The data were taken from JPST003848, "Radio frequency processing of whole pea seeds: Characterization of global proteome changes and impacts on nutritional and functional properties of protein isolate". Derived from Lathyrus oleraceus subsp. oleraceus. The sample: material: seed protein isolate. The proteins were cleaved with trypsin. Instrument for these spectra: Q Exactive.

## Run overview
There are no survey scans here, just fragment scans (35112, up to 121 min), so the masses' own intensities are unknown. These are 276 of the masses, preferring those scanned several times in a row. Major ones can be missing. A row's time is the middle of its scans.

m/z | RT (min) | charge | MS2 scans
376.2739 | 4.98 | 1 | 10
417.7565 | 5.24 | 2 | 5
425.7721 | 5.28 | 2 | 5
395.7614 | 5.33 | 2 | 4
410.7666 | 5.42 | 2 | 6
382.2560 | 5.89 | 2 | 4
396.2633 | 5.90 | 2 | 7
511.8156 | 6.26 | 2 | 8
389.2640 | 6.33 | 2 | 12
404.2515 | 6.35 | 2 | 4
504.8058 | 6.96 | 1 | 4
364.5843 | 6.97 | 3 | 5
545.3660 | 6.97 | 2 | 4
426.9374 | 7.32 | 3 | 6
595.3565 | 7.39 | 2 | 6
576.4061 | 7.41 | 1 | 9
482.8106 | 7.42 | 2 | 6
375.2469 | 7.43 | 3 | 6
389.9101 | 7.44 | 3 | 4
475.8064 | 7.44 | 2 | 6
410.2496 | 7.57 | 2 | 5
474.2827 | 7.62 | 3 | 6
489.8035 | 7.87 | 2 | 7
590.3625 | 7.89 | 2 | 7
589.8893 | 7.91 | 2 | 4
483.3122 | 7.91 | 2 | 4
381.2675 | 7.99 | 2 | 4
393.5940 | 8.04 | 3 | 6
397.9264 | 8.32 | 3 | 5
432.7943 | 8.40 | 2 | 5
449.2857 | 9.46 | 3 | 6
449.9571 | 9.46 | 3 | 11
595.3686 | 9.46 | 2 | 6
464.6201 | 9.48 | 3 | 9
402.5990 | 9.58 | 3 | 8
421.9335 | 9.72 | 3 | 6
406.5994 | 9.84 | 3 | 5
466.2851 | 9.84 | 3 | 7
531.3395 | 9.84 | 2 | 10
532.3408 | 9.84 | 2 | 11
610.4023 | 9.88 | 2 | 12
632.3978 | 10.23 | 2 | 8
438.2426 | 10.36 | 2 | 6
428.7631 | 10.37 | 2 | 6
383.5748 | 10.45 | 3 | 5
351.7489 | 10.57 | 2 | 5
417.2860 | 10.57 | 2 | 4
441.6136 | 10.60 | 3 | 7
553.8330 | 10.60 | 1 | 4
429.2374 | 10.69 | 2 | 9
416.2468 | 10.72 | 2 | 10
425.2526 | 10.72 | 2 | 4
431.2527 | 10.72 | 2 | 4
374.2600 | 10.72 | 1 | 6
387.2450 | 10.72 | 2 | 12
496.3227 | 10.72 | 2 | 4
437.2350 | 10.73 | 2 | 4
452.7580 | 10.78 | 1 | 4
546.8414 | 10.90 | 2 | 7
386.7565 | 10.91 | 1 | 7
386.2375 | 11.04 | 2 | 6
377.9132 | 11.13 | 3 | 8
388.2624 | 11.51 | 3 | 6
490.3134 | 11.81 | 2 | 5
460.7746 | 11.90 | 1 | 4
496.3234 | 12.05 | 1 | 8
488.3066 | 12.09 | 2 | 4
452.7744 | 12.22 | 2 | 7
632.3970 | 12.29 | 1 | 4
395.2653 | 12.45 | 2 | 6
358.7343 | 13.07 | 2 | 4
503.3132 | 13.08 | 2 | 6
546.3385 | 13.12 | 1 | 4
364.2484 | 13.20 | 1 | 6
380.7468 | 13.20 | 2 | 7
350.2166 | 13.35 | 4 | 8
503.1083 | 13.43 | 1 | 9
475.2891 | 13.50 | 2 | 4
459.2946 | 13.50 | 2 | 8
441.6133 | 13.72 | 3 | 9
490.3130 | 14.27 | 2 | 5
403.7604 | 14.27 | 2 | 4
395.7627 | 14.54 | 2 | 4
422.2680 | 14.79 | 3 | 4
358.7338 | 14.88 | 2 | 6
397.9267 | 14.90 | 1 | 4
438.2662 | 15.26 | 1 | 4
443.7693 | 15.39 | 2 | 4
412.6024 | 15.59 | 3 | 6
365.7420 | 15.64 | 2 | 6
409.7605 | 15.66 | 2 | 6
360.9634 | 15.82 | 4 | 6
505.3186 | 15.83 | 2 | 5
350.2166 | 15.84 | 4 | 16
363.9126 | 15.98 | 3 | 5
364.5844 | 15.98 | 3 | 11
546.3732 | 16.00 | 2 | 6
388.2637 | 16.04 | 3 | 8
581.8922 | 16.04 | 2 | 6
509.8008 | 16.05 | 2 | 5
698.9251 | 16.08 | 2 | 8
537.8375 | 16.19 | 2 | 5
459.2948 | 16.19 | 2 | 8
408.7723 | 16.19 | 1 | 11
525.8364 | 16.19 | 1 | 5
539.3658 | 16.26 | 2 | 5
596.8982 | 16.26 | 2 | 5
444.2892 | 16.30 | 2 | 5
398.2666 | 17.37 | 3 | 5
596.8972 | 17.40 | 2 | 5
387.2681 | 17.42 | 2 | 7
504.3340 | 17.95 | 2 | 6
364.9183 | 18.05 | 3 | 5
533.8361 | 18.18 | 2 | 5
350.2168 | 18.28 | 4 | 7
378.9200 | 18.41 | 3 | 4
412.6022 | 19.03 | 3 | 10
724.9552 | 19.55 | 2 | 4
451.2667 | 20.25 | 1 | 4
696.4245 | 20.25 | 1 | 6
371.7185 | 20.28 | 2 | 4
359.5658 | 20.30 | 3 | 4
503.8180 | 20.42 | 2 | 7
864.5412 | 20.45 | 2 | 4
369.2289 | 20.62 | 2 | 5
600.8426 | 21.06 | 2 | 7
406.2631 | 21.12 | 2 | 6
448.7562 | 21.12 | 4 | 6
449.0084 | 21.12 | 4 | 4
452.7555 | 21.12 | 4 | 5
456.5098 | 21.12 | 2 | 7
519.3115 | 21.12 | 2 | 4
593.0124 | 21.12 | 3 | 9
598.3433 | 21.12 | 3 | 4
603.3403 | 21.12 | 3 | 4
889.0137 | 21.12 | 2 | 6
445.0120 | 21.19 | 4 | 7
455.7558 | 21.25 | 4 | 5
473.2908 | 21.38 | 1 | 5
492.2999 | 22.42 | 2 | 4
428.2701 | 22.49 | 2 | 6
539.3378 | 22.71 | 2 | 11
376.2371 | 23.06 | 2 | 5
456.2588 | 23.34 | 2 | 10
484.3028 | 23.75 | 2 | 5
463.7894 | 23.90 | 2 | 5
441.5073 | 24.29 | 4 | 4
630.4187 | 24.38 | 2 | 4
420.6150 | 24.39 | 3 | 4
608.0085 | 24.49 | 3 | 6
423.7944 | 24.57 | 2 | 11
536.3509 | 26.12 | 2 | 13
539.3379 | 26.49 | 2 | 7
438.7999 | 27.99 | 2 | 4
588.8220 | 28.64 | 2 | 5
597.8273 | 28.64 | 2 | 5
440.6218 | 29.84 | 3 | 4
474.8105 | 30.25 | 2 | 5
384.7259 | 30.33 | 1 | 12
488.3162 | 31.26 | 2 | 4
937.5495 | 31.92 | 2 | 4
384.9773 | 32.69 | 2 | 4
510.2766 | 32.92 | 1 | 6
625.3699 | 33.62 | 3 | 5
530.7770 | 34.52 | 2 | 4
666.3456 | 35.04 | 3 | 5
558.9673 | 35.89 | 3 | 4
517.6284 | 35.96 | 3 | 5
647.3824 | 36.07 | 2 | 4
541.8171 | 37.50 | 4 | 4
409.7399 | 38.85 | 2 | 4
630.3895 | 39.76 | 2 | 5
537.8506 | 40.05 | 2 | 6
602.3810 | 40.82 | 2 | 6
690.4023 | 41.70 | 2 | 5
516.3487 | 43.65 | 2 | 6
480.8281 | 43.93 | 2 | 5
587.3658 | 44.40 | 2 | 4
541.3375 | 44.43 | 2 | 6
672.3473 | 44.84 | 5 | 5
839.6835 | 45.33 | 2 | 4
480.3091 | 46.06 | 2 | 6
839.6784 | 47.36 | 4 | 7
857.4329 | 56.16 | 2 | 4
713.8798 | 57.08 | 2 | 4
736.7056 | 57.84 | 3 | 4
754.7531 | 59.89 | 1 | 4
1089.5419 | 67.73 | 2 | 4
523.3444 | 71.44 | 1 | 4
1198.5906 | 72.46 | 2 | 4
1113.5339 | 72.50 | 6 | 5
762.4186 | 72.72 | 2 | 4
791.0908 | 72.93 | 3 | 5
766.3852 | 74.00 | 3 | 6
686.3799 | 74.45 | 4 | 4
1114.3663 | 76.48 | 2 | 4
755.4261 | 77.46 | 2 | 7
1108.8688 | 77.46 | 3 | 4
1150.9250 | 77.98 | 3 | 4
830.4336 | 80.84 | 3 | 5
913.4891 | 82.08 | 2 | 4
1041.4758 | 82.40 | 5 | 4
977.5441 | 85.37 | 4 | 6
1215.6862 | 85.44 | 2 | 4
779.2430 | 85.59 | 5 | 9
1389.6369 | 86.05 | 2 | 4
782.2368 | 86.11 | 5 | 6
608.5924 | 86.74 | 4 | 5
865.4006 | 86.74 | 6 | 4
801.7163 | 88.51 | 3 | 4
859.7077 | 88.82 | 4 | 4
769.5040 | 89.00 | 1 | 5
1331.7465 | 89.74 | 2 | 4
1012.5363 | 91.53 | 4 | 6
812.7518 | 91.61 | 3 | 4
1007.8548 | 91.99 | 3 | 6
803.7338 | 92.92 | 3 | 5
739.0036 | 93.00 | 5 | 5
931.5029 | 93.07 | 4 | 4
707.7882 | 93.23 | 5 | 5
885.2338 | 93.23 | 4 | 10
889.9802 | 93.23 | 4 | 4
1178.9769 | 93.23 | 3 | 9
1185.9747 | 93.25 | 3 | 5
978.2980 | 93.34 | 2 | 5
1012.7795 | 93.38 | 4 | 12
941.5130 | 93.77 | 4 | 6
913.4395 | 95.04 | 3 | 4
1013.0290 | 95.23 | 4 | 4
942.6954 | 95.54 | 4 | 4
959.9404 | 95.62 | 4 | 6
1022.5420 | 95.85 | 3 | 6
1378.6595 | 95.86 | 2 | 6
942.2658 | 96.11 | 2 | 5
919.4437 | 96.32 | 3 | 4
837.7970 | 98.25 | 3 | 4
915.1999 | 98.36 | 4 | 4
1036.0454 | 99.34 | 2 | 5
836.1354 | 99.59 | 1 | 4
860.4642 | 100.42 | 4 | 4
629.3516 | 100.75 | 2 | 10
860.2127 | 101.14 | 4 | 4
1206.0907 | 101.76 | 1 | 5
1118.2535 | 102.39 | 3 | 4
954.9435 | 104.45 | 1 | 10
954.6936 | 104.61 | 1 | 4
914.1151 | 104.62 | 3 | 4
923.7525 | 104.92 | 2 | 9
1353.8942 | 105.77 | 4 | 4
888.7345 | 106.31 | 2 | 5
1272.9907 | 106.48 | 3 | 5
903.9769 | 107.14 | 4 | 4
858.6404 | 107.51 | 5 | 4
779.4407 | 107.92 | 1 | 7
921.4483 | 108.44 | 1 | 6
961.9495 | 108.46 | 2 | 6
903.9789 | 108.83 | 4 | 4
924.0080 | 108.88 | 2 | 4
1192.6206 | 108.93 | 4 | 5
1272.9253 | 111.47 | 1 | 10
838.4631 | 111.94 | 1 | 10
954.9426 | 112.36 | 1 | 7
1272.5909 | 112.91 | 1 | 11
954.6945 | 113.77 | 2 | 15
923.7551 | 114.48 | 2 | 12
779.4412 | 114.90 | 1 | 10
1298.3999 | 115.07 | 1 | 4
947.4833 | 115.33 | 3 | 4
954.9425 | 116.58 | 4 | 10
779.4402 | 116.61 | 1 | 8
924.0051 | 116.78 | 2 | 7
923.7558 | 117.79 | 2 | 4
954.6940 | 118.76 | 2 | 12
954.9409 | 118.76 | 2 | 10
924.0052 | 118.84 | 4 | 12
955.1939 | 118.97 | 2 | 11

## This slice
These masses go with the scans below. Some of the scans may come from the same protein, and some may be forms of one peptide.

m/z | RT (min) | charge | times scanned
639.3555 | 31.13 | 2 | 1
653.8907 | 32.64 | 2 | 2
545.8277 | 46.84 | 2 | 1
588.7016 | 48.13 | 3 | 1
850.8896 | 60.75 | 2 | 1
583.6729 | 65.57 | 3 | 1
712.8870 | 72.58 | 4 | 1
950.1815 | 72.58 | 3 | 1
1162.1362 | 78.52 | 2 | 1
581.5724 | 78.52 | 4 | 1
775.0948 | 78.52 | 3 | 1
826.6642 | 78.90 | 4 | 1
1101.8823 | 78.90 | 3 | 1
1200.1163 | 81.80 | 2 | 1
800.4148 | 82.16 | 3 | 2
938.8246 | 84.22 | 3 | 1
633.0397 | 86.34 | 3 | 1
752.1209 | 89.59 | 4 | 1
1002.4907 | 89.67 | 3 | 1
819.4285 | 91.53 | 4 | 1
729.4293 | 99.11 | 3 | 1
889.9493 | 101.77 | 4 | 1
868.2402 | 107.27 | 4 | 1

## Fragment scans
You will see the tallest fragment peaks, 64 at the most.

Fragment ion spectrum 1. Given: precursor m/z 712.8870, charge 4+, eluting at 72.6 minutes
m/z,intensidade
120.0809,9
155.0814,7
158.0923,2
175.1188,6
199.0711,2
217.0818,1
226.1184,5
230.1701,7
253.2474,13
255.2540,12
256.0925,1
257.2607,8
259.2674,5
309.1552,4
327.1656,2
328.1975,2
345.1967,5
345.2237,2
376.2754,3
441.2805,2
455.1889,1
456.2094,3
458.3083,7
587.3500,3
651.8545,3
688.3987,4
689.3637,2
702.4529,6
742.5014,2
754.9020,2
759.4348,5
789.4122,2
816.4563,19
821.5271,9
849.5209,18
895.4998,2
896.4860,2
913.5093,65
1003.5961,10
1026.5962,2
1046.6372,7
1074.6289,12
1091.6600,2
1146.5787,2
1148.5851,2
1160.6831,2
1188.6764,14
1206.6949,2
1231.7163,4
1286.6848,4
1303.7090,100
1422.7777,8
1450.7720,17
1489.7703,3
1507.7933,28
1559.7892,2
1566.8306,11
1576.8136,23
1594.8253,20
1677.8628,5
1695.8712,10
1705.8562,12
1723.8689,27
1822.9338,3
Peptide candidates:
1. (tmt)-DK(tmt)FPGANDFGSEVIPGATELGLR | 99%
Matched peaks: 175.1188: y1 | 345.2237: y3 | 458.3083: y4 | 587.3500: y5 | 688.3987: y6 | 759.4348: y7 | 816.4563: y8 | 913.5093: y9 | 1026.5962: y10 | 345.1967: b1 | 702.4529: b2 | 849.5209: b3 | 1003.5961: b5 | 1074.6289: b6 | 1188.6764: b7 | 1303.7090: b8 | 1450.7720: b9 | 1507.7933: b10 | 1594.8253: b11 | 1723.8689: b12 | 1822.9338: b13 | 158.0923: y1-NH3 | 328.1975: y3-NH3 | 441.2805: y4-NH3 | 895.4998: y9-H2O | 896.4860: y9-NH3 | 1286.6848: b8-NH3 | 1489.7703: b10-H2O | 1576.8136: b11-H2O | 1705.8562: b12-H2O | 821.5271: a3 | 1046.6372: a6 | 1160.6831: a7 | 1422.7777: a9 | 1566.8306: a11 | 1695.8712: a12 | 155.0814: int PG | 199.0711: int SE-H2O | 217.0818: int SE | 226.1184: int PGA | 327.1656: int PGAT | 455.1889: int PGAND | 456.2094: int PGATE | 120.0809: imm(F) | 230.1701: whole tag

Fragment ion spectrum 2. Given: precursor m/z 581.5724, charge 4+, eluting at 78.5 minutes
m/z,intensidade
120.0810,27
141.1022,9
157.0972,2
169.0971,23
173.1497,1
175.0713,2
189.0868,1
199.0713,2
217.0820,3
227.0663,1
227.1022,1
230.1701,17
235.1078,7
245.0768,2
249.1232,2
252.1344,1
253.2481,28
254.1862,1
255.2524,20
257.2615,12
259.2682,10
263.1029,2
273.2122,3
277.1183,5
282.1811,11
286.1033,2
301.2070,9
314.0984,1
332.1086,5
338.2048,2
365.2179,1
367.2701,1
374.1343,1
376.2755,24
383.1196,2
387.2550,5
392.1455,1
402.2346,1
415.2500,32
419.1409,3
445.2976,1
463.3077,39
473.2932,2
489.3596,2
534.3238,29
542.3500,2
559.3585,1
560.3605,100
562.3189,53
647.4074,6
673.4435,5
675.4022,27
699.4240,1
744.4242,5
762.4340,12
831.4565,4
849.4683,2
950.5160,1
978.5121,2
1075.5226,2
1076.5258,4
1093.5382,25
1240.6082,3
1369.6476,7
Peptide candidates:
1. (tmt)-ANFLSSEDFEPALIPSK(tmt) | 99%
Matched peaks: 376.2755: y1 | 463.3077: y2 | 560.3605: y3 | 673.4435: y4 | 301.2070: b1 | 415.2500: b2 | 562.3189: b3 | 675.4022: b4 | 762.4340: b5 | 849.4683: b6 | 978.5121: b7 | 1093.5382: b8 | 1240.6082: b9 | 1369.6476: b10 | 445.2976: y2-H2O | 542.3500: y3-H2O | 744.4242: b5-H2O | 831.4565: b6-H2O | 1075.5226: b8-H2O | 273.2122: a1 | 387.2550: a2 | 534.3238: a3 | 647.4074: a4 | 950.5160: a7 | 141.1022: int PA-CO | 169.0971: int PA | 175.0713: int SS | 189.0868: int SE-CO | 199.0713: int SE-H2O | 217.0820: int SE | 227.0663: int ED-H2O | 227.1022: int EP | 235.1078: int DF-CO | 245.0768: int ED | 249.1232: int FE-CO | 263.1029: int DF | 277.1183: int FE | 282.1811: int PAL | 314.0984: int SED-H2O | 332.1086: int SED | 374.1343: int EDF-H2O | 392.1455: int EDF | 419.1409: int SSED | 120.0810: imm(F) | 230.1701: whole tag

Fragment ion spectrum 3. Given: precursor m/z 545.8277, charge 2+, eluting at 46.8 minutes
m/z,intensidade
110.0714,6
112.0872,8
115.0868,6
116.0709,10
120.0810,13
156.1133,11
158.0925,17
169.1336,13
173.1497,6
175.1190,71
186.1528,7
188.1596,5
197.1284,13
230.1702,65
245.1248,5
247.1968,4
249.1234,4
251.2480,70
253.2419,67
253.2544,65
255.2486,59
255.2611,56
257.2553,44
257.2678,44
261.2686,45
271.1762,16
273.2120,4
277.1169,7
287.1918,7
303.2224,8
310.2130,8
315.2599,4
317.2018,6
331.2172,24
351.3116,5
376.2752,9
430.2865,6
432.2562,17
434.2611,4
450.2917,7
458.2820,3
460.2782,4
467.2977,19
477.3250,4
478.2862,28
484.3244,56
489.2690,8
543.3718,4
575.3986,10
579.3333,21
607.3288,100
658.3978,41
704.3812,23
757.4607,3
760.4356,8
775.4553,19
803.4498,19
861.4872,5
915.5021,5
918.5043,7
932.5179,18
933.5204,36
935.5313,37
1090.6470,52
Peptide candidates:
1. (tmt)-TFEPVLR | 99%
Matched peaks: 175.1190: y1 | 484.3244: y4 | 760.4356: y6 | 331.2172: b1 | 478.2862: b2 | 607.3288: b3 | 704.3812: b4 | 803.4498: b5 | 158.0925: y1-NH3 | 271.1762: y2-NH3 | 467.2977: y4-NH3 | 460.2782: b2-H2O | 303.2224: a1 | 450.2917: a2 | 579.3333: a3 | 775.4553: a5 | 1090.6470: precursor | 310.2130: int PVL | 112.0872: imm(R-NH3) | 120.0810: imm(F) | 230.1702: whole tag

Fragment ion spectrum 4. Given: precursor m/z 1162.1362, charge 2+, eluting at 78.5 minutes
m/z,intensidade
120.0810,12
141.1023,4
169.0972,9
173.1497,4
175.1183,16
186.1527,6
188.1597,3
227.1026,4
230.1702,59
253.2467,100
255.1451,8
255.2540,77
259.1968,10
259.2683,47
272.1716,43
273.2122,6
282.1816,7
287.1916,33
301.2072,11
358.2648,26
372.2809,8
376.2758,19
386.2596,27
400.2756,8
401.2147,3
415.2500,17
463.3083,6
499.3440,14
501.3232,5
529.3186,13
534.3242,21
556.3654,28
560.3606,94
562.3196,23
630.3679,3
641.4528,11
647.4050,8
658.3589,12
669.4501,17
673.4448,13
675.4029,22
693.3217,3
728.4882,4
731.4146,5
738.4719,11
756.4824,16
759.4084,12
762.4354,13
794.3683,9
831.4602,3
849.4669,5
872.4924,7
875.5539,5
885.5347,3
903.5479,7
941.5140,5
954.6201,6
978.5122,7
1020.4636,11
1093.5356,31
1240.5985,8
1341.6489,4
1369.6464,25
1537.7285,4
Same neutral mass as scan 2, in a different charge state and at about the same time. Recurring here: that scan's b7, b8, b9, b10, y1, y2, y3 and y4.
Peptide candidates:
1. (tmt)-ANFLSSEDFEPALIPSK(tmt) | 99%
Matched peaks: 376.2758: y1 | 463.3083: y2 | 560.3606: y3 | 673.4448: y4 | 954.6201: y7 | 301.2072: b1 | 415.2500: b2 | 562.3196: b3 | 675.4029: b4 | 762.4354: b5 | 849.4669: b6 | 978.5122: b7 | 1093.5356: b8 | 1240.5985: b9 | 1369.6464: b10 | 1537.7285: b12 | 358.2648: y1-H2O | 831.4602: b6-H2O | 273.2122: a1 | 534.3242: a3 | 647.4050: a4 | 1341.6489: a10 | 282.1816: int PAL | 120.0810: imm(F) | 230.1702: whole tag

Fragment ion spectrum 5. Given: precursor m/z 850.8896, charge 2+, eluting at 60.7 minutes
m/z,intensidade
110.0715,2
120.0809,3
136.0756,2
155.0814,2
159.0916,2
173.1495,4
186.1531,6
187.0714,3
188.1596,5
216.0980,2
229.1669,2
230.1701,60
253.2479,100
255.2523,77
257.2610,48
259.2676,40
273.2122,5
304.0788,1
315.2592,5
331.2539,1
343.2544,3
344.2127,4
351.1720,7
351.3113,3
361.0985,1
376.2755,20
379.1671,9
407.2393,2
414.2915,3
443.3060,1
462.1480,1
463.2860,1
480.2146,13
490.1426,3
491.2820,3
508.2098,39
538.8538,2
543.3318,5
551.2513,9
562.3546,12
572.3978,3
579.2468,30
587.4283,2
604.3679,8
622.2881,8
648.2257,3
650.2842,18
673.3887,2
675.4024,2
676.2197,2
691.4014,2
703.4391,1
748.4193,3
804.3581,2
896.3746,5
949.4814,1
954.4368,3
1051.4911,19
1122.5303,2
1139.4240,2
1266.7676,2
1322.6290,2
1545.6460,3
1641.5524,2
Peptide candidates:
1. [+229.1629]-C[+45.9877]EAAPGC[+45.9877]GEWK[+229.1629] | 90%
Matched peaks: 376.2755: y1 | 562.3546: y2 | 691.4014: y3 | 748.4193: y4 | 954.4368: y6 | 1051.4911: y7 | 1122.5303: y8 | 379.1671: b1 | 508.2098: b2 | 579.2468: b3 | 650.2842: b4 | 804.3581: b6 | 1139.4240: b9 | 673.3887: y3-H2O | 351.1720: a1 | 480.2146: a2 | 551.2513: a3 | 622.2881: a4 | 304.0788: int PGC[+45.9877] | 361.0985: int PGC[+45.9877]G | 490.1426: int PGC[+45.9877]GE | 676.2197: int PGC[+45.9877]GEW | 159.0916: imm(W) | 230.1701: whole tag

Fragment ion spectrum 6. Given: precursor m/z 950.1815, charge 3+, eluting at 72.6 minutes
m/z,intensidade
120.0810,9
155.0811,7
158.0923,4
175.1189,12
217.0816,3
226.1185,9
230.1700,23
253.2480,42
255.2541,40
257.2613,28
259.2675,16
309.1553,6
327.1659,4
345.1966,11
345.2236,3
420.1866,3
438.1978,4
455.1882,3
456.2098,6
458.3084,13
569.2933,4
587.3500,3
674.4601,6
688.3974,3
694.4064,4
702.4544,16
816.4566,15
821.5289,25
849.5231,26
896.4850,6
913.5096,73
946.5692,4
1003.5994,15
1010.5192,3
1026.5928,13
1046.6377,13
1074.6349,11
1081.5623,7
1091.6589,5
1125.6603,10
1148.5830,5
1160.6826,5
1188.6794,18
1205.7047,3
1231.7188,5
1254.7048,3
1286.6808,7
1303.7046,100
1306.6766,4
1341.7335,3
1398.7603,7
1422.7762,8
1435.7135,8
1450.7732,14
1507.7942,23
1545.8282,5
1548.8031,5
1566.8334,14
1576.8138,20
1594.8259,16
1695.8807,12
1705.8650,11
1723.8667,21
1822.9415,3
The same neutral mass as scan 1, at another charge and at about the same time. Recurring here: that scan's y1, y3, y4, y5, y6, y8, y9 and y10.
Peptide candidates:
1. (tmt)-DK(tmt)FPGANDFGSEVIPGATELGLR | 99%
Matched peaks: 175.1189: y1 | 345.2236: y3 | 458.3084: y4 | 587.3500: y5 | 688.3974: y6 | 816.4566: y8 | 913.5096: y9 | 1026.5928: y10 | 1125.6603: y11 | 1254.7048: y12 | 1341.7335: y13 | 1398.7603: y14 | 1545.8282: y15 | 345.1966: b1 | 702.4544: b2 | 849.5231: b3 | 946.5692: b4 | 1003.5994: b5 | 1074.6349: b6 | 1188.6794: b7 | 1303.7046: b8 | 1450.7732: b9 | 1507.7942: b10 | 1594.8259: b11 | 1723.8667: b12 | 1822.9415: b13 | 158.0923: y1-NH3 | 896.4850: y9-NH3 | 1286.6808: b8-NH3 | 1576.8138: b11-H2O | 1705.8650: b12-H2O | 674.4601: a2 | 821.5289: a3 | 1046.6377: a6 | 1160.6826: a7 | 1422.7762: a9 | 1566.8334: a11 | 1695.8807: a12 | 155.0811: int PG | 217.0816: int SE | 226.1185: int PGA | 327.1659: int PGAT | 455.1882: int PGAND | 456.2098: int PGATE | 569.2933: int PGATEL | 120.0810: imm(F) | 230.1700: whole tag

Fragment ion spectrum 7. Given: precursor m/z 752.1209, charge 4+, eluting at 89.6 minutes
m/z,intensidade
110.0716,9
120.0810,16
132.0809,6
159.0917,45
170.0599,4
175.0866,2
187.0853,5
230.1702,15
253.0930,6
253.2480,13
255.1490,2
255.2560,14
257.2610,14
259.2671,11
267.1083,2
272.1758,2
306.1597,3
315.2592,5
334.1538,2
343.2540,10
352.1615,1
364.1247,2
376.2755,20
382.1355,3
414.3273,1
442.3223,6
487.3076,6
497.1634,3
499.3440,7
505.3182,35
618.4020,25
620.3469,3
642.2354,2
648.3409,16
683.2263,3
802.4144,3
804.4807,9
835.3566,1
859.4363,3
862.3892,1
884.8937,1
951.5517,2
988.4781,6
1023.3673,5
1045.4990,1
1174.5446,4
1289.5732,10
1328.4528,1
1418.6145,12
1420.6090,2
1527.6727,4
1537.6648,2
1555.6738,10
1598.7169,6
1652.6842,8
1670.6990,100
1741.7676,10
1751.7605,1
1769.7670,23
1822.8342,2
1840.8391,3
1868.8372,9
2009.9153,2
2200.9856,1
Peptide candidates:
1. [+229.1629]-IVGC[+45.9877]PGGEGEDEHDVVWFWLEK[+229.1629] | 90%
Matched peaks: 376.2755: y1 | 505.3182: y2 | 618.4020: y3 | 804.4807: y4 | 951.5517: y5 | 343.2540: b1 | 442.3223: b2 | 499.3440: b3 | 648.3409: b4 | 802.4144: b6 | 859.4363: b7 | 988.4781: b8 | 1045.4990: b9 | 1174.5446: b10 | 1289.5732: b11 | 1418.6145: b12 | 1555.6738: b13 | 1670.6990: b14 | 1769.7670: b15 | 1868.8372: b16 | 487.3076: y2-H2O | 1537.6648: b13-H2O | 1652.6842: b14-H2O | 1751.7605: b15-H2O | 315.2592: a1 | 414.3273: a2 | 620.3469: a4 | 1527.6727: a13 | 1741.7676: a15 | 1840.8391: a16 | 253.0930: int HD | 267.1083: int EH | 306.1597: int WF-CO | 334.1538: int WF | 352.1615: int HDV | 364.1247: int DEH-H2O | 382.1355: int DEH | 497.1634: int DEHD | 110.0716: imm(H) | 120.0810: imm(F) | 159.0917: imm(W) | 230.1702: whole tag

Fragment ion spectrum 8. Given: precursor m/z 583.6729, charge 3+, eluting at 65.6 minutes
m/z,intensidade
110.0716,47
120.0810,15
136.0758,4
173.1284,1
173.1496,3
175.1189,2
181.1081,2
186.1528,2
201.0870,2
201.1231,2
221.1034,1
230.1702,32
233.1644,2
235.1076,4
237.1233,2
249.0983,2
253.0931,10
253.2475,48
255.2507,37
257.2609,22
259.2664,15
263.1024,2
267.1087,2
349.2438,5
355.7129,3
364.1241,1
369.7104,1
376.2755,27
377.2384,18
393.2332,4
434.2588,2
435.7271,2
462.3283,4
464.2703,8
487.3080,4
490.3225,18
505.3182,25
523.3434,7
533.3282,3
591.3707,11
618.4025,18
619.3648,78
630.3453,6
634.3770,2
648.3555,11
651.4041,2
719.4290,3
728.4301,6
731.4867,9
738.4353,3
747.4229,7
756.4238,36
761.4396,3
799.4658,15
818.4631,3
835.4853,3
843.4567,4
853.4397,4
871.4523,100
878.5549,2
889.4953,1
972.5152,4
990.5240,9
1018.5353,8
Peptide candidates:
1. (tmt)-FLEHDFLLEK(tmt) | 99%
Matched peaks: 376.2755: y1 | 505.3182: y2 | 618.4025: y3 | 731.4867: y4 | 878.5549: y5 | 630.3453: y8^2 | 377.2384: b1 | 490.3225: b2 | 619.3648: b3 | 756.4238: b4 | 871.4523: b5 | 487.3080: y2-H2O | 369.7104: b4-H2O^2 | 853.4397: b5-H2O | 349.2438: a1 | 462.3283: a2 | 591.3707: a3 | 728.4301: a4 | 843.4567: a5 | 235.1076: int DF-CO | 249.0983: int EH-H2O | 253.0931: int HD | 263.1024: int DF | 267.1087: int EH | 110.0716: imm(H) | 120.0810: imm(F) | 230.1702: whole tag
Further peaks fit a co-eluting peptide: (tmt)-YAPSVAAEVTYDPSQFK(tmt) (4+, m/z 583.56): 464.2703: b2 | 523.3434: y2 | 648.3555: b4 | 651.4041: y3 | 738.4353: y4 | 747.4229: b5 | 818.4631: b6 | 835.4853: y5 | 889.4953: b7 | 1018.5353: b8

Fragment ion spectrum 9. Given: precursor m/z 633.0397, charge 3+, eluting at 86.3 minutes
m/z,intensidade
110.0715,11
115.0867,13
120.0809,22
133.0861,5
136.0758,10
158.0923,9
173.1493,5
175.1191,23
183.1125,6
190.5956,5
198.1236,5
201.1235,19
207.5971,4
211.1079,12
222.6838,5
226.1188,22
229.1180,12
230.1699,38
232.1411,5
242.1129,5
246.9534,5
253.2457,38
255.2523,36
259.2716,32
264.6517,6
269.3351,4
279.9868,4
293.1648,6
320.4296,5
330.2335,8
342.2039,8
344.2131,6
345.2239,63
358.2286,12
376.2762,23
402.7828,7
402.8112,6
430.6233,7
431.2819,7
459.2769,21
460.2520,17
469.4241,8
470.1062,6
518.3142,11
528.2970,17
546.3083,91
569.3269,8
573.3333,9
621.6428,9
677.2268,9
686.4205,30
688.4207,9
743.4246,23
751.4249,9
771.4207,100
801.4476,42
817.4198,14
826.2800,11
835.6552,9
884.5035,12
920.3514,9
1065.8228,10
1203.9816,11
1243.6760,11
Peptide candidates:
1. (tmt)-QTSPQIIVDLLDIGR | 99%
Matched peaks: 175.1191: y1 | 232.1411: y2 | 345.2239: y3 | 460.2520: y4 | 573.3333: y5 | 686.4205: y6 | 801.4476: y7 | 358.2286: b1 | 459.2769: b2 | 546.3083: b3 | 771.4207: b5 | 884.5035: b6 | 158.0923: y1-NH3 | 528.2970: b3-H2O | 330.2335: a1 | 431.2819: a2 | 518.3142: a3 | 743.4246: a5 | 198.1236: int PQ-CO | 201.1235: int DL-CO | 226.1188: int PQ | 229.1180: int DL | 342.2039: int DLL | 230.1699: whole tag

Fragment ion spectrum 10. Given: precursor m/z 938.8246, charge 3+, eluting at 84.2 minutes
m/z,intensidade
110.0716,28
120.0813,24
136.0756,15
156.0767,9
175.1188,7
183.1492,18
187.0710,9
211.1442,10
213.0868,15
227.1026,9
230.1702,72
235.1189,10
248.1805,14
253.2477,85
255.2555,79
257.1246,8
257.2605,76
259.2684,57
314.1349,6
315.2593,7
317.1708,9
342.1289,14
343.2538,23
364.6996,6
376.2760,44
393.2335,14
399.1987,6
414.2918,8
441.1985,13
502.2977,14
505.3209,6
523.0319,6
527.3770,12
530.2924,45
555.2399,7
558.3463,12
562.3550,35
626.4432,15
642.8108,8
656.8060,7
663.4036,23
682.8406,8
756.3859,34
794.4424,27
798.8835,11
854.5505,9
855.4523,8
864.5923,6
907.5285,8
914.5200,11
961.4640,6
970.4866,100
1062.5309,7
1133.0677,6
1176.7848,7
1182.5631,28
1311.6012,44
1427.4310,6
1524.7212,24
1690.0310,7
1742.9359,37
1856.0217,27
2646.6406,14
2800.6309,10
Peptide candidates:
1. (tmt)-YHPEVDPDEVNALAQLMTWK(tmt) | 99%
Matched peaks: 376.2760: y1 | 562.3550: y2 | 663.4036: y3 | 794.4424: y4 | 907.5285: y5 | 393.2335: b1 | 530.2924: b2 | 756.3859: b4 | 855.4523: b5 | 970.4866: b6 | 1182.5631: b8 | 1311.6012: b9 | 1524.7212: b11 | 502.2977: a2 | 342.1289: int PDE | 441.1985: int PEVD | 555.2399: int PDEVN | 110.0716: imm(H) | 136.0756: imm(Y) | 230.1702: whole tag

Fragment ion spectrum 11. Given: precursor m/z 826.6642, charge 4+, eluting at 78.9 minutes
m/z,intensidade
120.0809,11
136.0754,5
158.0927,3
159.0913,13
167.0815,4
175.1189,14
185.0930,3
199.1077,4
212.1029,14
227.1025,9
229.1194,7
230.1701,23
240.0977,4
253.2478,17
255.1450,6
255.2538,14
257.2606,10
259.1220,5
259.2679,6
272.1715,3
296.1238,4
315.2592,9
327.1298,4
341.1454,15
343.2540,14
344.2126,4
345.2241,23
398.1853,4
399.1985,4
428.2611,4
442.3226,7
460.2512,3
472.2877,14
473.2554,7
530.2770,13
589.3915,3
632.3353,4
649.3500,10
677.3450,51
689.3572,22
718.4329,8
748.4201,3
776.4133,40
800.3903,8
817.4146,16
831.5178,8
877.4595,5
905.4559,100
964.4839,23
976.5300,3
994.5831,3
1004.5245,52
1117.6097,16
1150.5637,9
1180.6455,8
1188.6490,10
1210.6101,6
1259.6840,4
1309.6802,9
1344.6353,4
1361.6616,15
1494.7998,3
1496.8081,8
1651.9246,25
Peptide candidates:
1. (tmt)-NEGFVEVLAAQQSPENPNWFQGTADAVR | 99%
Matched peaks: 175.1189: y1 | 345.2241: y3 | 460.2512: y4 | 632.3353: y6 | 689.3572: y7 | 817.4146: y8 | 964.4839: y9 | 1150.5637: y10 | 1361.6616: y12 | 344.2126: b1 | 473.2554: b2 | 530.2770: b3 | 677.3450: b4 | 776.4133: b5 | 905.4559: b6 | 1004.5245: b7 | 1117.6097: b8 | 1188.6490: b9 | 1259.6840: b10 | 158.0927: y1-NH3 | 800.3903: y8-NH3 | 1344.6353: y12-NH3 | 649.3500: a4 | 748.4201: a5 | 877.4595: a6 | 976.5300: a7 | 167.0815: int SP-H2O | 185.0930: int SP | 199.1077: int PE-CO | 212.1029: int NP | 227.1025: int PE | 229.1194: int VE | 341.1454: int PEN | 398.1853: int PNW | 399.1985: int AAQQ | 120.0809: imm(F) | 159.0913: imm(W) | 230.1701: whole tag
Further peaks fit a co-eluting peptide: (tmt)-IVFELYADVTPR (2+, m/z 826.47): 272.1715: y2 | 442.3226: b2 | 472.2877: y4 | 589.3915: b3 | 718.4329: b4 | 831.5178: b5 | 994.5831: b6 | 1180.6455: b8 | 1210.6101: y10 | 1309.6802: y11

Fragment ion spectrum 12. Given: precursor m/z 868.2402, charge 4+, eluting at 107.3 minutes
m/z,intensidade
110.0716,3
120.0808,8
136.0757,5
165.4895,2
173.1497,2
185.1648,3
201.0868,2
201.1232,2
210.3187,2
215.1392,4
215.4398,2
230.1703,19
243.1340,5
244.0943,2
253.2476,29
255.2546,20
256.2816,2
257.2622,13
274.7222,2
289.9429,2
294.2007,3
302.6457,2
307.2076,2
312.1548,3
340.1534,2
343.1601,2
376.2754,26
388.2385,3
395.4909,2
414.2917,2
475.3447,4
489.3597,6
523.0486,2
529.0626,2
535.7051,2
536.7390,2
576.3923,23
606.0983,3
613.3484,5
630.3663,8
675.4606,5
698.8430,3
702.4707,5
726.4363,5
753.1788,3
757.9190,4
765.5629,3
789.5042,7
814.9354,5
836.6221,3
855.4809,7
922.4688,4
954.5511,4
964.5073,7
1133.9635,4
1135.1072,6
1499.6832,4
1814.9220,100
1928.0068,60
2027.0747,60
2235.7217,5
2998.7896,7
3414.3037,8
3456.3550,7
Peptide candidates:
1. (tmt)-GTLEYESFK(tmt)DADLVIEAVIENVSLK(tmt) | 99%
Matched peaks: 376.2754: y1 | 489.3597: y2 | 576.3923: y3 | 675.4606: y4 | 789.5042: y5 | 388.2385: b2 | 630.3663: b4 | 922.4688: b6 | 814.9354: b10^2 | 1814.9220: b12 | 1928.0068: b13 | 964.5073: b13^2 | 2027.0747: b14 | 1135.1072: b16^2 | 201.0868: int EA | 201.1232: int SL | 215.1392: int TL | 243.1340: int LE | 244.0943: int EN | 343.1601: int ENV | 120.0808: imm(F) | 136.0757: imm(Y) | 230.1703: whole tag

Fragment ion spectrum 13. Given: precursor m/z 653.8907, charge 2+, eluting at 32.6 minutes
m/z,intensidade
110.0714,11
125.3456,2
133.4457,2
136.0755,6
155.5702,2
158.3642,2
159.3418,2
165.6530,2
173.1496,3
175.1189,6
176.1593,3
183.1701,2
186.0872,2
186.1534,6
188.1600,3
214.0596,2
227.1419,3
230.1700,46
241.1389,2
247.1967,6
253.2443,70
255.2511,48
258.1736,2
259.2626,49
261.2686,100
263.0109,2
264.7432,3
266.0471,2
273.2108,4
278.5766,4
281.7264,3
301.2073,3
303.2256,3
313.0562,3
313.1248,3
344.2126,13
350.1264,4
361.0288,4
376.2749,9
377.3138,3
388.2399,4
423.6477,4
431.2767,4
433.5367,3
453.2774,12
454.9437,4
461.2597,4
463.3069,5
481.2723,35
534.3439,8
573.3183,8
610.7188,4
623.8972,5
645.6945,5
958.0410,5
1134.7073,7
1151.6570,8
Peptide candidates:
1. (tmt)-ASANSLASK(tmt) | 90%
Matched peaks: 376.2749: y1 | 463.3069: y2 | 534.3439: y3 | 301.2073: b1 | 388.2399: b2 | 573.3183: b4 | 273.2108: a1 | 431.2767: a3 | 230.1700: whole tag

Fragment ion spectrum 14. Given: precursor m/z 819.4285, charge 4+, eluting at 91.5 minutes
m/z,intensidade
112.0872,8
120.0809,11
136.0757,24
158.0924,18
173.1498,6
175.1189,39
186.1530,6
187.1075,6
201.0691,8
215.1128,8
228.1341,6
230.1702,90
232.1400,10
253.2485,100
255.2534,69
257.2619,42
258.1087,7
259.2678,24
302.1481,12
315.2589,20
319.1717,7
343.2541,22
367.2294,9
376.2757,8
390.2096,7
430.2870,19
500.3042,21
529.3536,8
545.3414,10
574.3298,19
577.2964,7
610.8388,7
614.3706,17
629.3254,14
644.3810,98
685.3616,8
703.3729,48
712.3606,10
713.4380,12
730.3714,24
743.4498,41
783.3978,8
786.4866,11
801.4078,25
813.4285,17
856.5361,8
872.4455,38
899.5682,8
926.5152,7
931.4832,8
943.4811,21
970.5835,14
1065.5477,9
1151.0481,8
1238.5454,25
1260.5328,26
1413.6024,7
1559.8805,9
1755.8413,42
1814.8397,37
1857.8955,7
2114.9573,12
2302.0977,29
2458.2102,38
Peptide candidates:
1. (tmt)-HFDTAAAYGSEQALGEALNEAIQLGLVTR | 90%
Matched peaks: 175.1189: y1 | 545.3414: y5 | 786.4866: y7 | 899.5682: y8 | 367.2294: b1 | 629.3254: b3 | 730.3714: b4 | 801.4078: b5 | 872.4455: b6 | 943.4811: b7 | 158.0924: y1-NH3 | 712.3606: b4-H2O | 783.3978: b5-H2O | 112.0872: imm(R-NH3) | 120.0809: imm(F) | 136.0757: imm(Y) | 230.1702: whole tag

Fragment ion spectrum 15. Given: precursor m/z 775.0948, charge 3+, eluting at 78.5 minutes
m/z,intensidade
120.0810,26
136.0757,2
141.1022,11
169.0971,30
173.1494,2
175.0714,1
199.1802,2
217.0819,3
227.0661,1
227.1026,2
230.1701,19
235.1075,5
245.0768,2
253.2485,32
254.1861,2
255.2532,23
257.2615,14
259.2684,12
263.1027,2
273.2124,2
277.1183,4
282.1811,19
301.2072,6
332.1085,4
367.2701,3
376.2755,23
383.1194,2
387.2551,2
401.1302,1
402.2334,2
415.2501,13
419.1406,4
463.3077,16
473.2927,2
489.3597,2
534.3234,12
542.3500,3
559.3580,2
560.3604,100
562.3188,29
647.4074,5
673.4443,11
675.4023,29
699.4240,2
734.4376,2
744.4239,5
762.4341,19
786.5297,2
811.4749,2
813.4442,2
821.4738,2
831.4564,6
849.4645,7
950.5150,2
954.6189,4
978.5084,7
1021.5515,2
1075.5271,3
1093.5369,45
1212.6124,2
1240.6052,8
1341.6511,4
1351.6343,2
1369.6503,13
The same neutral mass as scan 2, at another charge and at about the same time. Recurring here: scan 2's b7, b8, b9, b10, y1, y2, y3 and y4.
Peptide candidates:
1. (tmt)-ANFLSSEDFEPALIPSK(tmt) | 99%
Matched peaks: 376.2755: y1 | 463.3077: y2 | 560.3604: y3 | 673.4443: y4 | 786.5297: y5 | 954.6189: y7 | 301.2072: b1 | 415.2501: b2 | 562.3188: b3 | 675.4023: b4 | 762.4341: b5 | 849.4645: b6 | 978.5084: b7 | 1093.5369: b8 | 1240.6052: b9 | 1369.6503: b10 | 542.3500: y3-H2O | 744.4239: b5-H2O | 831.4564: b6-H2O | 1075.5271: b8-H2O | 1351.6343: b10-H2O | 273.2124: a1 | 387.2551: a2 | 534.3234: a3 | 647.4074: a4 | 734.4376: a5 | 821.4738: a6 | 950.5150: a7 | 1212.6124: a9 | 1341.6511: a10 | 141.1022: int PA-CO | 169.0971: int PA | 175.0714: int SS | 217.0819: int SE | 227.0661: int ED-H2O | 227.1026: int EP | 235.1075: int DF-CO | 245.0768: int ED | 263.1027: int DF | 277.1183: int FE | 282.1811: int PAL | 332.1085: int SED | 419.1406: int SSED | 120.0810: imm(F) | 230.1701: whole tag

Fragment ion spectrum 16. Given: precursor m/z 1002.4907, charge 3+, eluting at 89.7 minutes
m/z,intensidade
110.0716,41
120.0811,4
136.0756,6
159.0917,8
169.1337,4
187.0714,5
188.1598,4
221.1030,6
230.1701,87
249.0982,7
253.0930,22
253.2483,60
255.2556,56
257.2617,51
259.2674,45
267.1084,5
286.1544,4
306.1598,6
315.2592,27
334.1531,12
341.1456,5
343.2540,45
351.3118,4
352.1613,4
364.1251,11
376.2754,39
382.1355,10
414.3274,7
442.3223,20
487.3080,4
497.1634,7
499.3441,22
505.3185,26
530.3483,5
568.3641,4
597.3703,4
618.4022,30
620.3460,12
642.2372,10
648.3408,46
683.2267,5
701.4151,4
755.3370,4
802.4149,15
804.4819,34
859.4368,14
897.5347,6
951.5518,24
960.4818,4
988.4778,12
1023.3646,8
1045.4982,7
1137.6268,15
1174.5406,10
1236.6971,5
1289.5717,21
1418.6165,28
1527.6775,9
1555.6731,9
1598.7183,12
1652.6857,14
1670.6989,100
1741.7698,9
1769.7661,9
Same neutral mass as scan 7, at another charge and at about the same time. Recurring here: scan 7's b13, b14, b15, y1, y2, y3, y4 and y5.
Peptide candidates:
1. [+229.1629]-IVGC[+45.9877]PGGEGEDEHDVVWFWLEK[+229.1629] | 90%
Matched peaks: 376.2754: y1 | 505.3185: y2 | 618.4022: y3 | 804.4819: y4 | 951.5518: y5 | 1137.6268: y6 | 1236.6971: y7 | 343.2540: b1 | 442.3223: b2 | 499.3441: b3 | 648.3408: b4 | 802.4149: b6 | 859.4368: b7 | 988.4778: b8 | 1045.4982: b9 | 1174.5406: b10 | 1289.5717: b11 | 1418.6165: b12 | 1555.6731: b13 | 1670.6989: b14 | 1769.7661: b15 | 487.3080: y2-H2O | 1652.6857: b14-H2O | 315.2592: a1 | 414.3274: a2 | 620.3460: a4 | 960.4818: a8 | 1527.6775: a13 | 1741.7698: a15 | 187.0714: int GE | 249.0982: int EH-H2O | 253.0930: int HD | 267.1084: int EH | 286.1544: int VW | 306.1598: int WF-CO | 334.1531: int WF | 341.1456: int PGGE | 352.1613: int HDV | 364.1251: int DEH-H2O | 382.1355: int DEH | 497.1634: int DEHD | 110.0716: imm(H) | 120.0811: imm(F) | 159.0917: imm(W) | 230.1701: whole tag

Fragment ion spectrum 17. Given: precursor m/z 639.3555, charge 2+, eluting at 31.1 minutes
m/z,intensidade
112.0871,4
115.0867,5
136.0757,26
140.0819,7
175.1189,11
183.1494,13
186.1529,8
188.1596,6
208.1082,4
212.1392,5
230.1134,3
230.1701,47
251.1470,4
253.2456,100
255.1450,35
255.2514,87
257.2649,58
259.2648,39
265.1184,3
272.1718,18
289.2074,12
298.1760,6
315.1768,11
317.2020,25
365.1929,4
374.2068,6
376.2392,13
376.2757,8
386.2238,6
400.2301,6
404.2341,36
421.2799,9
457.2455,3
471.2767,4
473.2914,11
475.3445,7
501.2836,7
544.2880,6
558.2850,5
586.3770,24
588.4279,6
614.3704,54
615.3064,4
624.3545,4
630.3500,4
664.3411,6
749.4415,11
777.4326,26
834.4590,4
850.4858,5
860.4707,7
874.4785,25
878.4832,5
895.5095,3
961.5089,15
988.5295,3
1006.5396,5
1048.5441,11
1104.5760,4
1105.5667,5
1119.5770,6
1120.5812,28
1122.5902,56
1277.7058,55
Peptide candidates:
1. (tmt)-SSPIYTQPR | 99%
Matched peaks: 175.1189: y1 | 272.1718: y2 | 400.2301: y3 | 664.3411: y5 | 874.4785: y7 | 961.5089: y8 | 317.2020: b1 | 404.2341: b2 | 501.2836: b3 | 614.3704: b4 | 777.4326: b5 | 878.4832: b6 | 1006.5396: b7 | 255.1450: y2-NH3 | 386.2238: b2-H2O | 860.4707: b6-H2O | 988.5295: b7-H2O | 289.2074: a1 | 376.2392: a2 | 473.2914: a3 | 586.3770: a4 | 749.4415: a5 | 850.4858: a6 | 630.3500: precursor-H2O^2 | 1277.7058: precursor | 298.1760: int SPI | 374.2068: int PIY | 112.0871: imm(R-NH3) | 136.0757: imm(Y) | 230.1701: whole tag

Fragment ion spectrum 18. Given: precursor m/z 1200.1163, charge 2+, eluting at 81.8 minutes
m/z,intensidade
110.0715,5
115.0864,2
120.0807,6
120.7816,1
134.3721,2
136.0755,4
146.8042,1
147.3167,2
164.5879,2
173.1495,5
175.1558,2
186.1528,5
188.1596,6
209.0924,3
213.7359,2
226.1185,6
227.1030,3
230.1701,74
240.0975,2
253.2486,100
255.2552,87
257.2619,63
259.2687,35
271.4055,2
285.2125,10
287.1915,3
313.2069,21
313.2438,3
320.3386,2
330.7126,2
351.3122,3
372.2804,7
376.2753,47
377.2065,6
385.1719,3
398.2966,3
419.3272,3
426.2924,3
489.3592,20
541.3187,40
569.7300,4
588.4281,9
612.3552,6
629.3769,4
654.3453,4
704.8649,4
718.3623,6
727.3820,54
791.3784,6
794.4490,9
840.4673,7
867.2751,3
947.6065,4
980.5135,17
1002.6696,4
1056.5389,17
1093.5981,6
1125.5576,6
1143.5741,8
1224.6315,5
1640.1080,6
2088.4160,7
Peptide candidates:
1. [+229.1629]-M[+15.9949]LDADITDSVIGEGC[+45.9877]VIK[+229.1629] | 90%
Matched peaks: 376.2753: y1 | 489.3592: y2 | 588.4281: y3 | 794.4490: y5 | 980.5135: y7 | 1093.5981: y8 | 377.2065: b1 | 791.3784: b5 | 426.2924: b2-CH4SO | 541.3187: b3-CH4SO | 612.3552: b4-CH4SO | 727.3820: b5-CH4SO | 840.4673: b6-CH4SO | 1056.5389: b8-CH4SO | 1143.5741: b9-CH4SO | 230.1701: whole tag

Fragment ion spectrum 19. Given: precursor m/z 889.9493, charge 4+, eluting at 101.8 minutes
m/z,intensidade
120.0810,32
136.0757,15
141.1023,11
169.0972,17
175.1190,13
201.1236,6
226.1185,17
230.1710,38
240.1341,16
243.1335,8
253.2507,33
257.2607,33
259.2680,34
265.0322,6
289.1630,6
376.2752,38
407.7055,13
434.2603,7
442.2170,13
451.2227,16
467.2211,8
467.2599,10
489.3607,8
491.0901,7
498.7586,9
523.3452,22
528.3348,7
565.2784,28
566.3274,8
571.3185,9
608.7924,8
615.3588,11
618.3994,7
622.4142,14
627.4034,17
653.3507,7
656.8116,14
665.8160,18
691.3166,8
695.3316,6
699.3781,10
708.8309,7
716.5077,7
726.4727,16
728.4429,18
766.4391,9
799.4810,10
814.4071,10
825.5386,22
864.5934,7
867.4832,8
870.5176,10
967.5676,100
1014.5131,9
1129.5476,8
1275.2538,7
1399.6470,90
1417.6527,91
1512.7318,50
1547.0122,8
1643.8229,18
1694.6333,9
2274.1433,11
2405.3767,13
Peptide candidates:
1. [+229.1629]-GFHGADSIDSNSILLEDC[+45.9877]DVLIPAALGGVINR | 90%
Matched peaks: 175.1190: y1 | 289.1630: y2 | 615.3588: y6 | 728.4429: y7 | 799.4810: y8 | 870.5176: y9 | 967.5676: y10 | 434.2603: b2 | 571.3185: b3 | 699.3781: b5 | 814.4071: b6 | 407.7055: b6^2 | 451.2227: b7^2 | 1014.5131: b8 | 1129.5476: b9 | 565.2784: b9^2 | 608.7924: b10^2 | 665.8160: b11^2 | 1417.6527: b12 | 1643.8229: b14 | 442.2170: b7-H2O^2 | 498.7586: b8-H2O^2 | 656.8116: b11-H2O^2 | 1399.6470: b12-H2O | 1512.7318: b13-H2O | 141.1023: int PA-CO | 169.0972: int PA | 201.1236: int SI | 240.1341: int PAA | 243.1335: int LE | 265.0322: int DC[+45.9877] | 467.2599: int PAALGG | 120.0810: imm(F) | 230.1710: whole tag

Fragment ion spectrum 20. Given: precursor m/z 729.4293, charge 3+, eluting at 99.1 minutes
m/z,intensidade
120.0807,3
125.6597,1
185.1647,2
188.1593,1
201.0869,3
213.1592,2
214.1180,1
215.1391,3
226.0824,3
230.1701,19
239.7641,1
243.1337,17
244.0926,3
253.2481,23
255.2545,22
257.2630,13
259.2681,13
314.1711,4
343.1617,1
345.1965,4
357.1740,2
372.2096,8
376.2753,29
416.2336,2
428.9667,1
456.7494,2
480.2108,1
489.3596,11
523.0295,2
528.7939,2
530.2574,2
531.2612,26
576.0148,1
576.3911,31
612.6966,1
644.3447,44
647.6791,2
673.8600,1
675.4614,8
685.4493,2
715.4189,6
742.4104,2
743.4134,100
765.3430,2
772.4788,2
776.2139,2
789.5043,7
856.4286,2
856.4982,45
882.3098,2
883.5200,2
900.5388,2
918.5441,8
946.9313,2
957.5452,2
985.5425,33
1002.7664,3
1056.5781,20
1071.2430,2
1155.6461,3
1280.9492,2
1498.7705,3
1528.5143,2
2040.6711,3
Compared with scan 12, this peptide measures about 1283.67 Da lighter. Recurring here: scan 12's y1, y2, y3, y4 and y5. Moved by the same mass: that scan's b12 to 531.2612 (b3 here), b13 to 644.3447 (b4 here), b14 to 743.4134 (b5 here).
Peptide candidates:
1. (tmt)-DADLVIEAVIENVSLK(tmt) | 99%
Matched peaks: 376.2753: y1 | 489.3596: y2 | 576.3911: y3 | 675.4614: y4 | 789.5043: y5 | 918.5441: y6 | 345.1965: b1 | 416.2336: b2 | 531.2612: b3 | 644.3447: b4 | 743.4134: b5 | 856.4982: b6 | 985.5425: b7 | 1056.5781: b8 | 1155.6461: b9 | 772.4788: y5-NH3 | 900.5388: y6-H2O | 715.4189: a5 | 957.5452: a7 | 185.1647: int LV-CO | 201.0869: int EA | 213.1592: int LV | 214.1180: int NV | 215.1391: int IE-CO | 226.0824: int EN-H2O | 243.1337: int IE | 244.0926: int EN | 314.1711: int IEA | 343.1617: int ENV | 357.1740: int IEN | 230.1701: whole tag

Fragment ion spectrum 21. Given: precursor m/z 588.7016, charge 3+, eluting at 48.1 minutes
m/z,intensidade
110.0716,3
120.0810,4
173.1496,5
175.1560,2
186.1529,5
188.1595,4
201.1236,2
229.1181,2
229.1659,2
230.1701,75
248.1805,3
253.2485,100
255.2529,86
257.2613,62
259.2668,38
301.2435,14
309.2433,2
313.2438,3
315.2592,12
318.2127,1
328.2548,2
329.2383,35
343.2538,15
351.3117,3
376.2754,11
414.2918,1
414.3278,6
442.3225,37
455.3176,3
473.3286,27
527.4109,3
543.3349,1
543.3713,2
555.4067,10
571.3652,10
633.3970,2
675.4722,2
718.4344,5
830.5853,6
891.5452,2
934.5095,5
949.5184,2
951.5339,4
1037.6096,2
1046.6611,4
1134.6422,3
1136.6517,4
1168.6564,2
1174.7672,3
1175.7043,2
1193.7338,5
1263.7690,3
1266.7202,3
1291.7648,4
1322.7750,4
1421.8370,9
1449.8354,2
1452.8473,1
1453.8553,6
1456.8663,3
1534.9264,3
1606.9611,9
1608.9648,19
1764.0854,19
Peptide candidates:
1. (tmt)-IVEFSEK(tmt)PK(tmt) | 99%
Matched peaks: 376.2754: y1 | 473.3286: y2 | 830.5853: y3 | 1046.6611: y5 | 1193.7338: y6 | 1322.7750: y7 | 1421.8370: y8 | 343.2538: b1 | 442.3225: b2 | 571.3652: b3 | 718.4344: b4 | 934.5095: b6 | 1291.7648: b7 | 455.3176: y2-H2O | 315.2592: a1 | 414.3278: a2 | 543.3713: a3 | 1263.7690: a7 | 1764.0854: precursor | 120.0810: imm(F) | 230.1701: whole tag

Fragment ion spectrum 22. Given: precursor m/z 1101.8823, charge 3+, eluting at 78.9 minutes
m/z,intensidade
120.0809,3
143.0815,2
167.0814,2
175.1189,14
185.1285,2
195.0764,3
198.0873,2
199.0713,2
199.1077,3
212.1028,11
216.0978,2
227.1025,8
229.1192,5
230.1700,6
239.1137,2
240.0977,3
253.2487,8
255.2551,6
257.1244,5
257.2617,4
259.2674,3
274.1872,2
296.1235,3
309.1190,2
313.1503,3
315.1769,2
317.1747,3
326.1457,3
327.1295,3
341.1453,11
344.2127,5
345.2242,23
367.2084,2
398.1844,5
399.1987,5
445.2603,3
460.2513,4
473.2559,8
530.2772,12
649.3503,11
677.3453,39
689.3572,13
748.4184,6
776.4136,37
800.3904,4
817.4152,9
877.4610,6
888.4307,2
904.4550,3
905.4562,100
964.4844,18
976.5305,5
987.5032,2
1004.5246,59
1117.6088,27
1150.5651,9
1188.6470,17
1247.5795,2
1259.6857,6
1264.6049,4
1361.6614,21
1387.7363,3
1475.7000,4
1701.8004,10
The same neutral mass as scan 11, at another charge and at about the same time. Recurring here: that scan's y1, y3, y4, y7, y8, y9, y10 and y12.
Peptide candidates:
1. (tmt)-NEGFVEVLAAQQSPENPNWFQGTADAVR | 99%
Matched peaks: 175.1189: y1 | 274.1872: y2 | 345.2242: y3 | 460.2513: y4 | 689.3572: y7 | 817.4152: y8 | 964.4844: y9 | 1150.5651: y10 | 1264.6049: y11 | 1361.6614: y12 | 1475.7000: y13 | 1701.8004: y15 | 344.2127: b1 | 473.2559: b2 | 530.2772: b3 | 677.3453: b4 | 776.4136: b5 | 905.4562: b6 | 1004.5246: b7 | 1117.6088: b8 | 1188.6470: b9 | 1259.6857: b10 | 1387.7363: b11 | 800.3904: y8-NH3 | 1247.5795: y11-NH3 | 888.4307: b6-NH3 | 987.5032: b7-NH3 | 445.2603: a2 | 649.3503: a4 | 748.4184: a5 | 877.4610: a6 | 976.5305: a7 | 143.0815: int AA | 185.1285: int LA | 198.0873: int QS-H2O | 199.1077: int PE-CO | 212.1028: int NP | 216.0978: int QS | 227.1025: int PE | 229.1192: int VE | 257.1244: int QQ | 313.1503: int QSP | 326.1457: int NPN | 341.1453: int PEN | 398.1844: int PNW | 399.1987: int AAQQ | 120.0809: imm(F) | 230.1700: whole tag

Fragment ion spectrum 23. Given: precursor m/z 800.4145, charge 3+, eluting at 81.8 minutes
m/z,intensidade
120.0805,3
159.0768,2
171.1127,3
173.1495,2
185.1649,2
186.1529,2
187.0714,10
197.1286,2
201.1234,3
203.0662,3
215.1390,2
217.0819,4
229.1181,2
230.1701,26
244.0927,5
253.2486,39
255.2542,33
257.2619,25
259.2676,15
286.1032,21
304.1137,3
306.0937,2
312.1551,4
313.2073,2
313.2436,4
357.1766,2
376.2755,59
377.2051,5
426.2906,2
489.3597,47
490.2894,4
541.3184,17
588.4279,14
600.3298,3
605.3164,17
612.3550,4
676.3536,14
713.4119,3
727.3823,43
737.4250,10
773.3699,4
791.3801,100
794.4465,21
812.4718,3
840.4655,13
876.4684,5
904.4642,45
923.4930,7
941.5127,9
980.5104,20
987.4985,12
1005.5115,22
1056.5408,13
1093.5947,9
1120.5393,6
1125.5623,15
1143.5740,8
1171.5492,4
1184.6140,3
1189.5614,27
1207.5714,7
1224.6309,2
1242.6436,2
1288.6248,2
The same neutral mass as scan 18, in a different charge state and at about the same time. The peaks in common include that scan's b1, b5, y1, y2, y3, y5, y7 and y8.
Peptide candidates:
1. [+229.1629]-M[+15.9949]LDADITDSVIGEGC[+45.9877]VIK[+229.1629] | 90%
Matched peaks: 376.2755: y1 | 489.3597: y2 | 588.4279: y3 | 737.4250: y4 | 794.4465: y5 | 923.4930: y6 | 980.5104: y7 | 1093.5947: y8 | 377.2051: b1 | 490.2894: b2 | 605.3164: b3 | 676.3536: b4 | 791.3801: b5 | 904.4642: b6 | 1005.5115: b7 | 1120.5393: b8 | 1207.5714: b9 | 426.2906: b2-CH4SO | 541.3184: b3-CH4SO | 612.3550: b4-CH4SO | 727.3823: b5-CH4SO | 773.3699: b5-H2O | 840.4655: b6-CH4SO | 941.5127: b7-CH4SO | 987.4985: b7-H2O | 1056.5408: b8-CH4SO | 1143.5740: b9-CH4SO | 1189.5614: b9-H2O | 1242.6436: b10-CH4SO | 1288.6248: b10-H2O | 876.4684: a6 | 159.0768: int DA-CO | 171.1127: int IG | 187.0714: int DA | 197.1286: int IT-H2O | 201.1234: int LD-CO | 203.0662: int DS | 215.1390: int IT | 217.0819: int TD | 229.1181: int LD | 244.0927: int GEG | 286.1032: int TDS-H2O | 304.1137: int TDS | 306.0937: int GC[+45.9877]V | 357.1766: int IGEG | 230.1701: whole tag

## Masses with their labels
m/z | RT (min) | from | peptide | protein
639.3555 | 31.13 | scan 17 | (tmt)-SSPIYTQPR | Glucose-1-phosphate adenylyltransferase (A0A9D5AFT4)
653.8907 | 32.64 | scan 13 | (tmt)-ASANSLASK(tmt) | Villin-4 (A0A9D5GYM0)
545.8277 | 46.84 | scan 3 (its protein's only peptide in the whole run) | (tmt)-TFEPVLR | 31 kDa ribonucleoprotein (A0A9D5BFW5) (rests on one peptide)
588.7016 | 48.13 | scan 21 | (tmt)-IVEFSEK(tmt)PK(tmt) | Glucose-1-phosphate adenylyltransferase (A0A9D5AFT4)
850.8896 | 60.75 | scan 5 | [+229.1629]-C[+45.9877]EAAPGC[+45.9877]GEWK[+229.1629] | Calnexin homolog (O82709)
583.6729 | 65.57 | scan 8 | (tmt)-FLEHDFLLEK(tmt) | Villin-4 (A0A9D5GYM0)
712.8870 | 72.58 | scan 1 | (tmt)-DK(tmt)FPGANDFGSEVIPGATELGLR | Glucose-1-phosphate adenylyltransferase (A0A9D5AFT4)
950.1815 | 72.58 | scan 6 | (tmt)-DK(tmt)FPGANDFGSEVIPGATELGLR | Glucose-1-phosphate adenylyltransferase (A0A9D5AFT4)
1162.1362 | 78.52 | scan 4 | (tmt)-ANFLSSEDFEPALIPSK(tmt) | Calnexin homolog (O82709)
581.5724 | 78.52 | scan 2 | (tmt)-ANFLSSEDFEPALIPSK(tmt) | Calnexin homolog (O82709)
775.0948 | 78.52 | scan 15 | (tmt)-ANFLSSEDFEPALIPSK(tmt) | Calnexin homolog (O82709)
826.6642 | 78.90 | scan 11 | (tmt)-NEGFVEVLAAQQSPENPNWFQGTADAVR | Glucose-1-phosphate adenylyltransferase (A0A9D5AFT4)
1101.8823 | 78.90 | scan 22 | (tmt)-NEGFVEVLAAQQSPENPNWFQGTADAVR | Glucose-1-phosphate adenylyltransferase (A0A9D5AFT4)
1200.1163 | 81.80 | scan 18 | [+229.1629]-M[+15.9949]LDADITDSVIGEGC[+45.9877]VIK[+229.1629] | Glucose-1-phosphate adenylyltransferase (A0A9D5AFT4)
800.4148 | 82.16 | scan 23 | [+229.1629]-M[+15.9949]LDADITDSVIGEGC[+45.9877]VIK[+229.1629] | Glucose-1-phosphate adenylyltransferase (A0A9D5AFT4)
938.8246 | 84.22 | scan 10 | (tmt)-YHPEVDPDEVNALAQLMTWK(tmt) | Glutamate dehydrogenase (A0A9D4XVG4)
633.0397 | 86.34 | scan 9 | (tmt)-QTSPQIIVDLLDIGR | Peroxisomal fatty acid beta-oxidation multifunctional protein mfp2 (A0A9D5GZ09)
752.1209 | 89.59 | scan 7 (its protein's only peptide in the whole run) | [+229.1629]-IVGC[+45.9877]PGGEGEDEHDVVWFWLEK[+229.1629] | coxVb (rests on one peptide)
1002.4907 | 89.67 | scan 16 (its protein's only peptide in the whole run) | [+229.1629]-IVGC[+45.9877]PGGEGEDEHDVVWFWLEK[+229.1629] | coxVb (rests on one peptide)
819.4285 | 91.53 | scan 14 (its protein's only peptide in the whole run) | (tmt)-HFDTAAAYGSEQALGEALNEAIQLGLVTR | NADP-dependent oxidoreductase domain-containing protein (A0A9D4Y8Q0) (rests on one peptide)
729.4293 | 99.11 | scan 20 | (tmt)-DADLVIEAVIENVSLK(tmt) | Peroxisomal fatty acid beta-oxidation multifunctional protein mfp2 (A0A9D5GZ09)
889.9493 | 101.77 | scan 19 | [+229.1629]-GFHGADSIDSNSILLEDC[+45.9877]DVLIPAALGGVINR | Glutamate dehydrogenase (A0A9D4XVG4)
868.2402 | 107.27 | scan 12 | (tmt)-GTLEYESFK(tmt)DADLVIEAVIENVSLK(tmt) | Peroxisomal fatty acid beta-oxidation multifunctional protein mfp2 (A0A9D5GZ09)

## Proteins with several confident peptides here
- Scans 1, 6, 11, 17, 18, 21, 22 and 23: 5 peptides of Glucose-1-phosphate adenylyltransferase (KIW84_053106, A0A9D5AFT4). These scans cover residues 163-190, 257-265, 311-333, 373-381 and 388-405 of its 516 residues.
- Scans 2, 4, 5 and 15: 2 peptides of Calnexin homolog (O82709). These scans cover residues 215-231 and 315-325 of its 551 residues.
- Scans 8 and 13: 2 peptides of Villin-4 (KIW84_014048, A0A9D5GYM0). These scans cover residues 451-459 and 684-693 of its 961 residues.
- Scans 9, 12 and 20: 3 peptides of Peroxisomal fatty acid beta-oxidation multifunctional protein mfp2 (KIW84_014301, A0A9D5GZ09). These scans cover residues 379-403 and 464-478 of its 722 residues.
- Scans 10 and 19: 2 peptides of Glutamate dehydrogenase (KIW84_032986, A0A9D4XVG4). These scans cover residues 71-90 and 265-296 of its 411 residues.